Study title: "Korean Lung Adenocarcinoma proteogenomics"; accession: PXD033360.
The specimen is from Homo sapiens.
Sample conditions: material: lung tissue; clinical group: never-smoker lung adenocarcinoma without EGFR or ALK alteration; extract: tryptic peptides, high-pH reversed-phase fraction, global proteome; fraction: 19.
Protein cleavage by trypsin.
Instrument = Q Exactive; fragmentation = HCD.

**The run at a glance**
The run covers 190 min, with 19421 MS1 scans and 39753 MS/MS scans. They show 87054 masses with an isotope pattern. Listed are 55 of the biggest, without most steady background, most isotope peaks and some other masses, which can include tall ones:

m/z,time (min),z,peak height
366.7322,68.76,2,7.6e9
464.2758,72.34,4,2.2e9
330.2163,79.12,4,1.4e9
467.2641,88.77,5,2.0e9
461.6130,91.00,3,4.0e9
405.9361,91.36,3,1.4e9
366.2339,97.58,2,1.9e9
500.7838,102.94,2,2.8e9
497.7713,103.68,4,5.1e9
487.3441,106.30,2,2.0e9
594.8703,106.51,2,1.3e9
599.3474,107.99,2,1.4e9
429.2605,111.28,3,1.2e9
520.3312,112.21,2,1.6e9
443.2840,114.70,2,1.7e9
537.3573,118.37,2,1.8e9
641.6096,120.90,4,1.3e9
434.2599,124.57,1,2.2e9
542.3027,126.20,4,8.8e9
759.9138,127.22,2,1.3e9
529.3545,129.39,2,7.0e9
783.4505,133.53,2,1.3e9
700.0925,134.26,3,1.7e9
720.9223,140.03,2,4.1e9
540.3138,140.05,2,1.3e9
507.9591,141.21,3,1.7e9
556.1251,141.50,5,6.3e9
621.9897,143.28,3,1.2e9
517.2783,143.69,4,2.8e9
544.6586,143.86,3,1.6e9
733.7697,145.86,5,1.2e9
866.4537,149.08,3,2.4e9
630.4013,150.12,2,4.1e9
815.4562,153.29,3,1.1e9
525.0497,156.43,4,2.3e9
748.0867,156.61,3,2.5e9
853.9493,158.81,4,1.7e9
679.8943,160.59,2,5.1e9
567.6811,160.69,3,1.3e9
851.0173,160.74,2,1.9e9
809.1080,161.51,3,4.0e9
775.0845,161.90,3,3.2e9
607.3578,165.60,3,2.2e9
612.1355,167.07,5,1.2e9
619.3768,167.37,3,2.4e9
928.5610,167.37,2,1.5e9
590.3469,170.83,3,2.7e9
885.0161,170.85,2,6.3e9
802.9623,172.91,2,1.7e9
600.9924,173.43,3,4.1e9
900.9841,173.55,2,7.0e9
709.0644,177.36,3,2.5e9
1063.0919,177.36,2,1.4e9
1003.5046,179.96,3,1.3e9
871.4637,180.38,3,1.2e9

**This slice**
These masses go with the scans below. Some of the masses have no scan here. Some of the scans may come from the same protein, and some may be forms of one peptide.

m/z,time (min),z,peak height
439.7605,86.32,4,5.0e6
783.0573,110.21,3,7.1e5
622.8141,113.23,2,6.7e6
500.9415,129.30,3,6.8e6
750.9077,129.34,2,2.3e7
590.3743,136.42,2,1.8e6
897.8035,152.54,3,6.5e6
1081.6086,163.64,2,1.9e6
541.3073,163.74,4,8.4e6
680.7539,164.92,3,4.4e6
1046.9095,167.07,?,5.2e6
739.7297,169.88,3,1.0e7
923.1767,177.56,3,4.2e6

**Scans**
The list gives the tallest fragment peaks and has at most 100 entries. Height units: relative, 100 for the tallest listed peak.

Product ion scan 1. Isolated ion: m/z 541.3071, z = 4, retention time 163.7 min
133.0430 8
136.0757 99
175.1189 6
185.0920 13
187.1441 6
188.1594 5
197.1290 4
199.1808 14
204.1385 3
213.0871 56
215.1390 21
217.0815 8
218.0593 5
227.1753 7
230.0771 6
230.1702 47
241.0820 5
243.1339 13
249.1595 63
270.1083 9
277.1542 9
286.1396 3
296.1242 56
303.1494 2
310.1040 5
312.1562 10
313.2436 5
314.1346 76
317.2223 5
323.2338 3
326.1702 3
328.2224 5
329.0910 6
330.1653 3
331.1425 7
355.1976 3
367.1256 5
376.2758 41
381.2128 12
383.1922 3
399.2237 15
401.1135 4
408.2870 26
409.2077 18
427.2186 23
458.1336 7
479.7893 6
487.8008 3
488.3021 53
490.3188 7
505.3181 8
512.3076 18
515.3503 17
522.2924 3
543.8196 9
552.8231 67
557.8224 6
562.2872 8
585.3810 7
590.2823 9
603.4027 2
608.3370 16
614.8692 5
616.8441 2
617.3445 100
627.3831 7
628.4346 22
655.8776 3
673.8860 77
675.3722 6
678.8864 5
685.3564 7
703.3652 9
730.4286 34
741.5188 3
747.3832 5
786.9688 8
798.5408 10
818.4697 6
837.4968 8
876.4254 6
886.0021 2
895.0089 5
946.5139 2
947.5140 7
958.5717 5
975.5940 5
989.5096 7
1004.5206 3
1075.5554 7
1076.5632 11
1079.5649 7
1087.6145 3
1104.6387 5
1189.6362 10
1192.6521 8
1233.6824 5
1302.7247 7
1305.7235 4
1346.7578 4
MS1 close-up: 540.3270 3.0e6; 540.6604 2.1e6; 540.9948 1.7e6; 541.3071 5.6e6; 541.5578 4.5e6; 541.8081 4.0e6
Fragment annotation:
C(cam) immonium	133.0430
Y immonium	136.0757
internal PD-28	185.0920
internal TL-28	187.1441
internal TL-18	197.1290
internal LL-28	199.1808
internal PD	213.0871
internal TL	215.1390
internal DT	217.0815
internal C[Carbamidomethyl]G	218.0593
internal LL	227.1753
cleaved tag	230.1702
internal LE	243.1339
a2	249.1595
b2	277.1542
internal PDT-18	296.1242
internal DTL-18	312.1562
internal PDT	314.1346
y3^2	323.2338
internal LPD	326.1702
internal TLL	328.2224
internal DTL	330.1653
internal C[Carbamidomethyl]GL	331.1425
y1	376.2758
y5^2	408.2870
internal LPDT	427.2186
y6-17^2	479.7893
y6^2	488.3021
y2-17	515.3503
y7-18^2	543.8196
y7^2	552.8231
a5	562.2872
b5	590.2823
y8-18^2	608.3370
y8^2	617.3445
y3-17	628.4346
y9^2	673.8860
a6	675.3722
b6-18	685.3564
b6	703.3652
y10^2	730.4286
y4-17	741.5188
y11^2	786.9688
y5-17	798.5408
y12^2	837.4968
y13-18^2	886.0021
y13^2	895.0089
y6-17	958.5717
y6	975.5940
y7-17	1087.6145
y7	1104.6387
y8	1233.6824
y9	1346.7578
Hits:
#1 YLPDTLLLEEC[Carbamidomethyl]GLLRK[TMT6plex] 0.99

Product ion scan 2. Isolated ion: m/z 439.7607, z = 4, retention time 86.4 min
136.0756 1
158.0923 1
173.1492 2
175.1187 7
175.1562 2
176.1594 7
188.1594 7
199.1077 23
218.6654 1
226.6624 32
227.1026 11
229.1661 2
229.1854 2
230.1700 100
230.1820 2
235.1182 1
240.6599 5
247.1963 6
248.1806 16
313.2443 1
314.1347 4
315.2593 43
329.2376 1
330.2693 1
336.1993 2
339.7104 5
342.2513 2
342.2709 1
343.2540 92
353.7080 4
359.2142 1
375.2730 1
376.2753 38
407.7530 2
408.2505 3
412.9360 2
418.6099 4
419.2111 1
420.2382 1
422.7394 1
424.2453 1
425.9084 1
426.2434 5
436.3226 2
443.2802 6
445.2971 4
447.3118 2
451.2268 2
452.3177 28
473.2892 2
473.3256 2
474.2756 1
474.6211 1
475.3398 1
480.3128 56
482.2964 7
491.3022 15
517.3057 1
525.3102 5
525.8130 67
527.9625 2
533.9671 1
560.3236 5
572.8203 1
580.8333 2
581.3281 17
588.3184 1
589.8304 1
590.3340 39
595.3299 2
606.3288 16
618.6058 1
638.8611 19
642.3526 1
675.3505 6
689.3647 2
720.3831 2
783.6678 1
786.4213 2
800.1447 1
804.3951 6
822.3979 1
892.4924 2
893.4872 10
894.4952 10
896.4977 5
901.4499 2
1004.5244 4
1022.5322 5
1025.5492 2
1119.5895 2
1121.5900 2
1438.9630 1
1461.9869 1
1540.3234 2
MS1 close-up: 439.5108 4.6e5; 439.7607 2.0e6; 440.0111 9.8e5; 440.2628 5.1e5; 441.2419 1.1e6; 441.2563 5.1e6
Fragment annotation:
internal PE-28	199.1077
internal PE	227.1026
cleaved tag	230.1700
internal HP	235.1182
b2^2	240.6599
internal PES	314.1347
a1	315.2593
b1	343.2540
b4^2	353.7080
y1	376.2753
y7^3	426.2434
internal SK[TMT6plex]	445.2971
a2	452.3177
y2-18	473.2892
y2-17	474.2756
b2	480.3128
y4^2	482.2964
y2	491.3022
y5^2	525.8130
internal SK[TMT6plex]D	560.3236
y6-18^2	581.3281
y3-18	588.3184
y6^2	590.3340
y3	606.3288
y7^2	638.8611
internal SK[TMT6plex]DD	675.3505
internal ESK[TMT6plex]D	689.3647
internal PESK[TMT6plex]D	786.4213
internal PESK[TMT6plex]DD	901.4499
Hits:
#1 [TMT6plex]-LHPESK[TMT6plex]DDK[TMT6plex] 0.99

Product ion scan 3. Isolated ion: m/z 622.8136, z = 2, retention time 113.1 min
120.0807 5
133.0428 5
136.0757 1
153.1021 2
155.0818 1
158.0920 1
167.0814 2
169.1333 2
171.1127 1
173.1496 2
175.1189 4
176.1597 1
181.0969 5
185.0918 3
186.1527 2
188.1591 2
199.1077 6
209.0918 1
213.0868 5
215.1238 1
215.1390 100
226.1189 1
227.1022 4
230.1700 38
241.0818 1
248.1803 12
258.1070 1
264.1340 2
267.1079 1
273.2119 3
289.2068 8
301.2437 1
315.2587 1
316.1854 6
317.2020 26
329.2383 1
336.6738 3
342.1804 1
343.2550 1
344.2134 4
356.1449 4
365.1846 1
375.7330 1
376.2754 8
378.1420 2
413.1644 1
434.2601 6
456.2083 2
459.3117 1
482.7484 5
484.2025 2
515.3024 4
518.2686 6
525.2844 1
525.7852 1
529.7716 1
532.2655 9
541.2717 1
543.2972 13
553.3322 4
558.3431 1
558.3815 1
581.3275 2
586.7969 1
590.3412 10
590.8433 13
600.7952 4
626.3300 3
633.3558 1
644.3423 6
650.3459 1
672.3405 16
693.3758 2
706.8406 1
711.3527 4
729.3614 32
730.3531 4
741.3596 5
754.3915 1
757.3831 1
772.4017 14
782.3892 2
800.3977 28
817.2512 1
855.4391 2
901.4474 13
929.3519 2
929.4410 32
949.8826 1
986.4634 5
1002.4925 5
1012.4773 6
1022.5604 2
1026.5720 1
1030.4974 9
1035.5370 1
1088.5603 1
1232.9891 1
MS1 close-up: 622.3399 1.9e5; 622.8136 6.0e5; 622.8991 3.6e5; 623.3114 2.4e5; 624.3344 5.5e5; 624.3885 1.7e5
Fragment annotation:
internal TP-28	171.1127
internal TP-18	181.0969
internal TP	199.1077
internal PE-18	209.0918
y2	215.1390
internal PE	227.1022
cleaved tag	230.1700
internal EGA	258.1070
a1	289.2068
y3	316.1854
b1	317.2020
internal PEE	356.1449
internal PEEG	413.1644
internal PEEGA	484.2025
a3	515.3024
b3-18	525.2844
b3	543.2972
a4	644.3423
b4	672.3405
b5-18	711.3527
b5	729.3614
a6	772.4017
b6-18	782.3892
b6	800.3977
a7	901.4474
b7	929.4410
a8	1002.4925
b8-18	1012.4773
b8	1030.4974
Hits:
#1 [TMT6plex]-SPEEGAETPV 0.99

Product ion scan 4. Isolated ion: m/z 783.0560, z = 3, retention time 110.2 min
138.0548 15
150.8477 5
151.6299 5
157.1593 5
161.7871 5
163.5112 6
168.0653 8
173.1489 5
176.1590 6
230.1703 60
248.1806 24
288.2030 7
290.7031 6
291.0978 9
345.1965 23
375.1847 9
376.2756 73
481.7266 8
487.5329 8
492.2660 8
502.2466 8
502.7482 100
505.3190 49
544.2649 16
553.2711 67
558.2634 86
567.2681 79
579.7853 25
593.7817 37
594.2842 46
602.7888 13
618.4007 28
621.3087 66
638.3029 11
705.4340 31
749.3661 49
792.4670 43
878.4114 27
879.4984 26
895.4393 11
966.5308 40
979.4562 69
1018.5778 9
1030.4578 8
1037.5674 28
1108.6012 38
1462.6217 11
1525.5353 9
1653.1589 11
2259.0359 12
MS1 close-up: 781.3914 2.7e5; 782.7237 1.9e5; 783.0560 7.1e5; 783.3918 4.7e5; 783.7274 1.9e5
Fragment annotation:
cleaved tag	230.1703
b1	345.1965
internal SSSL	375.1847
y1	376.2756
b2	492.2660
y2	505.3190
y3	618.4007
b3	621.3087
y4	705.4340
b4	749.3661
y5	792.4670
b5	878.4114
y6	879.4984
y7	966.5308
y8	1037.5674
Hits:
#1 [TMT6plex]-DFEQEMAMVASSSSLEK[TMT6plex] 0.99

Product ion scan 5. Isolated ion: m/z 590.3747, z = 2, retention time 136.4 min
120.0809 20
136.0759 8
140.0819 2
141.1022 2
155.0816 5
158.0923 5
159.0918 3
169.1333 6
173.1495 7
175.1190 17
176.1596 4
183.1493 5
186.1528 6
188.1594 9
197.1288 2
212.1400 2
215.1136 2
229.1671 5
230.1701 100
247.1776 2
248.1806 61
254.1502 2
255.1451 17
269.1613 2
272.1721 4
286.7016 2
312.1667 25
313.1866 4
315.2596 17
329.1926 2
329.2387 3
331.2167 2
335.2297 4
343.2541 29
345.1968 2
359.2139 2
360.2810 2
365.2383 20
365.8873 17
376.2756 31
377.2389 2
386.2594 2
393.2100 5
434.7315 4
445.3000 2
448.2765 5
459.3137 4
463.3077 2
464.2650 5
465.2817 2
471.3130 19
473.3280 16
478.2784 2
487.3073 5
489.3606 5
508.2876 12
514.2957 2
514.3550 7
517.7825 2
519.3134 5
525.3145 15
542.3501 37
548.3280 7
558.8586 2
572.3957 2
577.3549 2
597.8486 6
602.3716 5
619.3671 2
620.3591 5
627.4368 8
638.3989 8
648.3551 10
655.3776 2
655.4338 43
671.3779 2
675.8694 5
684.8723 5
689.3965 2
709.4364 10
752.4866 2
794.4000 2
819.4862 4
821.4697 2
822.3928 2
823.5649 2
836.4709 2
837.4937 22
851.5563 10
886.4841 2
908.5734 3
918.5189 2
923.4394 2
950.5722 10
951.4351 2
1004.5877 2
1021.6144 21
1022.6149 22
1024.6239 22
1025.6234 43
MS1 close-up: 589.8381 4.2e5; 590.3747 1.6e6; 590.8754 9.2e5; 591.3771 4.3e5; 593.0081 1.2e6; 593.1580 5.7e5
Fragment annotation:
y1-17	158.0923
y1	175.1190
cleaved tag	230.1701
internal PVG	254.1502
y2-17	255.1451
y2	272.1721
y3-17	312.1667
internal QAL	313.1866
a1	315.2596
y3	329.1926
b1	343.2541
b2	471.3130
y5-17	508.2876
a3	514.3550
y5	525.3145
b3	542.3501
a4	627.4368
y6	638.3989
b4	655.4338
y7	709.4364
b5	752.4866
a6	823.5649
y8	837.4937
b6	851.5563
b7	908.5734
Hits:
#1 [TMT6plex]-LQALPVGPR 0.99

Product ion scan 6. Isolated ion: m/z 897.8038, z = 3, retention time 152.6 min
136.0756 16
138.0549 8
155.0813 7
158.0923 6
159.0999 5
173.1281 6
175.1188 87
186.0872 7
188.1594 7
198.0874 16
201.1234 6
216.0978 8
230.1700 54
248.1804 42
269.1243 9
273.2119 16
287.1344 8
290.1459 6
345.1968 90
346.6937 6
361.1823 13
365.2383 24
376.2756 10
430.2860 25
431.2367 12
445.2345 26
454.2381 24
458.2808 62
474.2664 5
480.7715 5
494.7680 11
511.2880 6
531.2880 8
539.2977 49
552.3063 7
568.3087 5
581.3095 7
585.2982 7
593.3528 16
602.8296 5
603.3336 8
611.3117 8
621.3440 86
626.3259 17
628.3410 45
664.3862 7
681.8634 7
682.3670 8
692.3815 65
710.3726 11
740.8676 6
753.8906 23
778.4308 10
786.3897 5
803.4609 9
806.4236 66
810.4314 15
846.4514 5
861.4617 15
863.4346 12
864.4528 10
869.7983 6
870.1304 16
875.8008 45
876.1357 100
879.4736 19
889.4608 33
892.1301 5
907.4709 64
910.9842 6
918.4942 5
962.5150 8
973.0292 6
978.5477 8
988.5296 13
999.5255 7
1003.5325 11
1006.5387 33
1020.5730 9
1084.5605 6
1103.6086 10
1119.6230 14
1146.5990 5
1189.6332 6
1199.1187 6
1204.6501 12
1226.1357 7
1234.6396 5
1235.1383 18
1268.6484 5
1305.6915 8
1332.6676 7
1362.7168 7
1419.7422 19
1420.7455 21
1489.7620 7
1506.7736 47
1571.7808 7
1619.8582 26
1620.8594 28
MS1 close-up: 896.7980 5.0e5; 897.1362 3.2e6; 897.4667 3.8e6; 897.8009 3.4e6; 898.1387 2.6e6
Fragment annotation: no ion series assigned
Hits: no peptide assigned

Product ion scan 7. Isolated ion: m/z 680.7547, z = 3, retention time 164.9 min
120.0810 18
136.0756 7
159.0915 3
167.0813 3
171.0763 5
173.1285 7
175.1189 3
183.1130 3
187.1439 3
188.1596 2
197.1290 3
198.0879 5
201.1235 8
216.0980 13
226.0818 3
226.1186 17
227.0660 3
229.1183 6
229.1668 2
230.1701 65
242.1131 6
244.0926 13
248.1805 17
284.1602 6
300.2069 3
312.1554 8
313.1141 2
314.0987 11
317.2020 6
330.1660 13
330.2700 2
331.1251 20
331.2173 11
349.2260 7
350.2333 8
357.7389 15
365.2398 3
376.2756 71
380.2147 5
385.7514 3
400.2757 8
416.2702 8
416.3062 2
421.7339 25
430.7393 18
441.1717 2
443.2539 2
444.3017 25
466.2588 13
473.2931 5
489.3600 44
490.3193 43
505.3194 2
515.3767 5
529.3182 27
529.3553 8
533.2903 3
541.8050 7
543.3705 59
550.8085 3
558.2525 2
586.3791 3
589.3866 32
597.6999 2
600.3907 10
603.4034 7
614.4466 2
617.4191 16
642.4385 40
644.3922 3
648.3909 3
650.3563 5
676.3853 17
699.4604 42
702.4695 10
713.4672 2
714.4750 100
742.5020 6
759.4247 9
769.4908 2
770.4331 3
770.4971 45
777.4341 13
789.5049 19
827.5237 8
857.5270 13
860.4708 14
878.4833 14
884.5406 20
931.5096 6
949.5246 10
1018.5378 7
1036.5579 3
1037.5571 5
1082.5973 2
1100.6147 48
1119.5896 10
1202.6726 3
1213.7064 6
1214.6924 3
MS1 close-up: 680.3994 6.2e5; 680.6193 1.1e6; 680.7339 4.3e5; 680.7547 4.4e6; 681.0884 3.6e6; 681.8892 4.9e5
Fragment annotation:
internal SQ-18	198.0879
internal DI-28	201.1235
internal SQ	216.0980
internal PQ	226.1186
internal DI	229.1183
cleaved tag	230.1701
internal QD	244.0926
internal SQD-18	313.1141
internal SQD	331.1251
b1	331.2173
y4-17^2	349.2260
y4^2	357.7389
y1	376.2756
a2	416.3062
b2	444.3017
y2	489.3600
a3	515.3767
b3	543.3705
y3-17	600.3907
a4	614.4466
y3	617.4191
b4	642.4385
b5	699.4604
y4	714.4750
a6	742.5020
b6	770.4971
b7	857.5270
b9-18	1082.5973
b9	1100.6147
b10	1213.7064
Hits:
#1 [TMT6plex]-TLVVGASQDIIPQLK[TMT6plex] 0.99

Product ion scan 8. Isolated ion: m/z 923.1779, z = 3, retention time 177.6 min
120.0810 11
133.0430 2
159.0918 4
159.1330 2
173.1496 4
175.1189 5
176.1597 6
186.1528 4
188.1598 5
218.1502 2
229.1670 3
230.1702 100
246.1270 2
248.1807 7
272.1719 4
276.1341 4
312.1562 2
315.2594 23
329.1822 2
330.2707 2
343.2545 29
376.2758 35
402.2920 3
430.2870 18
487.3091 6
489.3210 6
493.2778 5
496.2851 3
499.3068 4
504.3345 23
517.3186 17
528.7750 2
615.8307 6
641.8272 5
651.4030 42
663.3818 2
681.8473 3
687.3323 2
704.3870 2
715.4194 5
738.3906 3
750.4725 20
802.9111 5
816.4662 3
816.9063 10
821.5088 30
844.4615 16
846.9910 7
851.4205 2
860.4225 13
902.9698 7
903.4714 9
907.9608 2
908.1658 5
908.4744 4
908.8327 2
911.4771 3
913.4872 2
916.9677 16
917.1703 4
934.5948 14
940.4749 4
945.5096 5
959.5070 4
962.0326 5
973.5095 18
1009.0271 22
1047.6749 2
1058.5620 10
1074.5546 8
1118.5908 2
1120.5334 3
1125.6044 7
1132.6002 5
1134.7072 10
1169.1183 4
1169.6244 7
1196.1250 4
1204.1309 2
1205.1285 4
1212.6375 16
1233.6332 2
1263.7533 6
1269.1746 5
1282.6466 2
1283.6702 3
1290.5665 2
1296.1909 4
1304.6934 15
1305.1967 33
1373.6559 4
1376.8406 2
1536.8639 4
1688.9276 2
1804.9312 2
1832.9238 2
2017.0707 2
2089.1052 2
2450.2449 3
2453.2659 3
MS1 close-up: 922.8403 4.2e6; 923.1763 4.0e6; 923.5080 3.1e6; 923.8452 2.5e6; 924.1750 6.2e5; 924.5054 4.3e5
Fragment annotation:
F immonium	120.0810
C(cam) immonium	133.0430
cleaved tag	230.1702
internal FQ	276.1341
a1	315.2594
b1	343.2545
y1	376.2758
a2	402.2920
b2	430.2870
y2-17	487.3091
a3	489.3210
b3-18	499.3068
y2	504.3345
b3	517.3186
b9^2	615.8307
y3	651.4030
b10-17^2	687.3323
b5	715.4194
y4	750.4725
a6	816.4662
b12^2	816.9063
y5	821.5088
b6	844.4615
y12^2	846.9910
b13-18^2	851.4205
b13^2	860.4225
b14-18^2	907.9608
b14^2	916.9677
parent-17^3	917.1703
y6	934.5948
b7	945.5096
y14^2	962.0326
b15^2	973.5095
b16^2	1009.0271
y7	1047.6749
b17^2	1058.5620
b8	1074.5546
y17^2	1125.6044
y8	1134.7072
y18^2	1169.1183
y18^2 M+1	1169.6244
b19^2	1196.1250
y19-17^2	1204.1309
y19^2	1212.6375
y9	1263.7533
b10-17	1373.6559
y10	1376.8406
y11	1536.8639
a14	1804.9312
b14	1832.9238
Hits:
#1 [TMT6plex]-ISSPTETERC[Carbamidomethyl]IESLIAVFQK[TMT6plex] as its M+1 isotope 0.99

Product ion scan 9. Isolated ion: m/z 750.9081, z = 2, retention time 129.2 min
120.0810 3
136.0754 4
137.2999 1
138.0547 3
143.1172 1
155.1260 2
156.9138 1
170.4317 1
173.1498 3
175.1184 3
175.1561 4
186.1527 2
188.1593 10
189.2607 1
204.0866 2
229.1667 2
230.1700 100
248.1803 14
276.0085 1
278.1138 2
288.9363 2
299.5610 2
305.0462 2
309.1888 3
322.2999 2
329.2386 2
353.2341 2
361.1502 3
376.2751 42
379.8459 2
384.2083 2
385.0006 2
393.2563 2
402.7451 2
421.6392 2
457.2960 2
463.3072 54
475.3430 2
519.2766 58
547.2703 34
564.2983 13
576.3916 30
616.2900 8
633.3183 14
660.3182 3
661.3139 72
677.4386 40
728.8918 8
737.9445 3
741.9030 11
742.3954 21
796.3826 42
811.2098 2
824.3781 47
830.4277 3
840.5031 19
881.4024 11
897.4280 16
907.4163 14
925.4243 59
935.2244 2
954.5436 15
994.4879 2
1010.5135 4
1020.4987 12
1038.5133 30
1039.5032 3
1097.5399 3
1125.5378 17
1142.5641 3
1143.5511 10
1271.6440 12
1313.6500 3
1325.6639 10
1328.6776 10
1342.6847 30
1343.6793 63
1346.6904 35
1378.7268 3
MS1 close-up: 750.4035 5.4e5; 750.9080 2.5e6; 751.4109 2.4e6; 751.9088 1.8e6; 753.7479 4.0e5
Fragment annotation:
Y immonium	136.0754
cleaved tag	230.1700
internal YN	278.1138
y1	376.2751
b2	384.2083
y2	463.3072
a3	519.2766
b3	547.2703
y3	576.3916
a4	633.3183
b4	661.3139
y4	677.4386
parent-18^2	741.9030
parent-17^2	742.3954
a5	796.3826
b5	824.3781
y5	840.5031
a6	897.4280
b6-18	907.4163
b6	925.4243
y6	954.5436
a7	1010.5135
b7-18	1020.4987
b7	1038.5133
a8	1097.5399
b8	1125.5378
Hits:
#1 [TMT6plex]-D[Dehydrated]GYNYTLSK[TMT6plex] 0.85

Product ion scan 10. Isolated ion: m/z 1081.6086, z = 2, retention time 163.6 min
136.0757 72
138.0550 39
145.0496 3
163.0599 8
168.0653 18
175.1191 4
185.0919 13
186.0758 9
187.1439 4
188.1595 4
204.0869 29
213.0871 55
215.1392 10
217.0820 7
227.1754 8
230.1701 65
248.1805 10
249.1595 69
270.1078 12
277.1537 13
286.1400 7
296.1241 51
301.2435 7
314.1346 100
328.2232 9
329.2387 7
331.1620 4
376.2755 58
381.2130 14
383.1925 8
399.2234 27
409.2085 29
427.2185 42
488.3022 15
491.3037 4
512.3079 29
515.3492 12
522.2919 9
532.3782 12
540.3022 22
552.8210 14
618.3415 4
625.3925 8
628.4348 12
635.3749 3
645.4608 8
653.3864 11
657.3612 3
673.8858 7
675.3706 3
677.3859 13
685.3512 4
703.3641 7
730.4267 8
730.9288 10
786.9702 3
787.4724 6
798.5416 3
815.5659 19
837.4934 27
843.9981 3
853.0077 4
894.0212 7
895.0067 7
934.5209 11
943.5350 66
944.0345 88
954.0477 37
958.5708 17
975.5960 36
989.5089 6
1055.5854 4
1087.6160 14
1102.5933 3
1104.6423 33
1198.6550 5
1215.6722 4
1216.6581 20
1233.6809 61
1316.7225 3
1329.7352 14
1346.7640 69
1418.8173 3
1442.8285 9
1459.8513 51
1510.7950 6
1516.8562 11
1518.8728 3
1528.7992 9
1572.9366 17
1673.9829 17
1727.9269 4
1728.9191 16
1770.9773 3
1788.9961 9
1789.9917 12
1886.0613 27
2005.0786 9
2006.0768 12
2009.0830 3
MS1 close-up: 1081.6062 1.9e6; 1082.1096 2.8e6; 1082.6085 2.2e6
The same neutral mass as scan 1, in a different charge state and at about the same time. Recurring here: that scan's y7, y8, y9, y9^2, y10^2, y11^2, y12^2 and y13^2.
Fragment annotation:
Y immonium	136.0757
internal PD-28	185.0919
internal TL-28	187.1439
internal PD	213.0871
internal TL	215.1392
internal DT	217.0820
internal LL	227.1754
cleaved tag	230.1701
a2	249.1595
b2	277.1537
internal PDT-18	296.1241
internal PDT	314.1346
internal TLL	328.2232
y1	376.2755
internal LPDT	427.2185
y2-17	515.3492
y2	532.3782
internal PDTLL	540.3022
y3-17	628.4348
y3	645.4608
internal PDTLLL	653.3864
y9^2	673.8858
a6	675.3706
b6-18	685.3512
b6	703.3641
y10^2	730.4267
y10^2 M+1	730.9288
y11^2	786.9702
y5-17	798.5416
y5	815.5659
y12^2	837.4934
y13^2	895.0067
y14-18^2	934.5209
y14^2	943.5350
y14^2 M+1	944.0345
y6-17	958.5708
y6	975.5960
y7-17	1087.6160
y7	1104.6423
y8-18	1215.6722
y8-17	1216.6581
y8	1233.6809
y9-17	1329.7352
y9	1346.7640
y10-17	1442.8285
y10	1459.8513
y11	1572.9366
y12	1673.9829
y13	1788.9961
y13 M+1	1789.9917
y14	1886.0613
Hits:
#1 YLPDTLLLEEC[Carbamidomethyl]GLLRK[TMT6plex] 0.99

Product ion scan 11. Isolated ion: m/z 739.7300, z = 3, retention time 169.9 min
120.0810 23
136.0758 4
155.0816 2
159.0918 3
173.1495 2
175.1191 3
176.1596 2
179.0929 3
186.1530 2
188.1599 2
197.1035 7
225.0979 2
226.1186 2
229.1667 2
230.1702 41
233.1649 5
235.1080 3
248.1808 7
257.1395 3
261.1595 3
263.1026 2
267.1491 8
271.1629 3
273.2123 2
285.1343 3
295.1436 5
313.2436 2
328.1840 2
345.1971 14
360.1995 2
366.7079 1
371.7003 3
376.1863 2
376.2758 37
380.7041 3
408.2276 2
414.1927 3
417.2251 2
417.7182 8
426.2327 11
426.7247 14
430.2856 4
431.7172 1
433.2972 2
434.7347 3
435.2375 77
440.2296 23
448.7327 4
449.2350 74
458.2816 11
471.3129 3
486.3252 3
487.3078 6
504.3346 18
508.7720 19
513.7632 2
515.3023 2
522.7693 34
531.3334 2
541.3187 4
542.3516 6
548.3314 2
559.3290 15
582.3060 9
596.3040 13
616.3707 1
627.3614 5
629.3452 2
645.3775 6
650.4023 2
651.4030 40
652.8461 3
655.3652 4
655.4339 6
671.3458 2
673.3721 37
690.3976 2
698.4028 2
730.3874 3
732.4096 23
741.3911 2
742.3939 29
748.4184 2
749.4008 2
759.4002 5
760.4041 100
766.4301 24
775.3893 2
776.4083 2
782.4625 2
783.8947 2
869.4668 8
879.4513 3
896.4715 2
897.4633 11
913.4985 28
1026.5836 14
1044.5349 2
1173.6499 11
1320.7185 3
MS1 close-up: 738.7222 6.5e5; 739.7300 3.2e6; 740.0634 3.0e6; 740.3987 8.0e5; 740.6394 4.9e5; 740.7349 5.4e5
Fragment annotation:
F immonium	120.0810
internal SH-28	197.1035
internal SH	225.0979
cleaved tag	230.1702
internal FL-28	233.1649
internal FD-28	235.1080
internal HF-28	257.1395
internal FL	261.1595
internal FD	263.1026
internal FF-28	267.1491
internal HF	285.1343
internal FF	295.1436
b1	345.1971
internal LFD	376.1863
y1	376.2758
internal FFL	408.2276
a2	430.2856
b6-18^2	440.2296
b6^2	449.2350
b2	458.2816
y2-18	486.3252
y2-17	487.3078
y2	504.3346
b7-18^2	513.7632
b7^2	522.7693
a3	531.3334
b3-18	541.3187
b3	559.3290
b8^2	596.3040
a4	645.3775
y3	651.4030
b9^2	652.8461
b4-18	655.3652
b4	673.3721
a5	732.4096
b5-18	742.3939
y4-18	748.4184
y4-17	749.4008
b5	760.4041
y4	766.4301
b11^2	783.8947
a6	869.4668
b6-18	879.4513
y5-17	896.4715
b6	897.4633
y5	913.4985
y6	1026.5836
b7	1044.5349
y7	1173.6499
y8	1320.7185
Hits:
#1 [TMT6plex]-DLTNSHFFLFDFQK[TMT6plex] 0.99

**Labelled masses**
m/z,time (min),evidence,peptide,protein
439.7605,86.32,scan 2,[TMT6plex]-LHPESK[TMT6plex]DDK[TMT6plex],TCP1
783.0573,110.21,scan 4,[TMT6plex]-DFEQEMAMVASSSSLEK[TMT6plex],POTEJ
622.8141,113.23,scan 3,[TMT6plex]-SPEEGAETPV,CBR1
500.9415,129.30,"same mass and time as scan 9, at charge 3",[TMT6plex]-D[Dehydrated]GYNYTLSK[TMT6plex],S100A11
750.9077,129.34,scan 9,[TMT6plex]-D[Dehydrated]GYNYTLSK[TMT6plex],S100A11
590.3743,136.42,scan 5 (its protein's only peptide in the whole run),[TMT6plex]-LQALPVGPR,FGD3 (rests on one peptide)
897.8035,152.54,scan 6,not assigned,-
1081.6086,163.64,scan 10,YLPDTLLLEEC[Carbamidomethyl]GLLRK[TMT6plex],COMT
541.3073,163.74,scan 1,YLPDTLLLEEC[Carbamidomethyl]GLLRK[TMT6plex],COMT
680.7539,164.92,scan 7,[TMT6plex]-TLVVGASQDIIPQLK[TMT6plex],COMT
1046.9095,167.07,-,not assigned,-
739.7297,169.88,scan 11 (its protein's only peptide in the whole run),[TMT6plex]-DLTNSHFFLFDFQK[TMT6plex],RRP8 (rests on one peptide)
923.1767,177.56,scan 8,[TMT6plex]-ISSPTETERC[Carbamidomethyl]IESLIAVFQK[TMT6plex] as its M+1 isotope,S100A11

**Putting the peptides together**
- Scans 1, 7 and 10: 2 peptides of Catechol O-methyltransferase (COMT, P21964). These scans cover residues 163-177 and 197-212 of its 271 residues.
- Scans 8 and 9: 2 peptides of Protein S100-A11 (S100A11, P31949). These scans cover residues 4-23 and 28-36 of its 105 residues.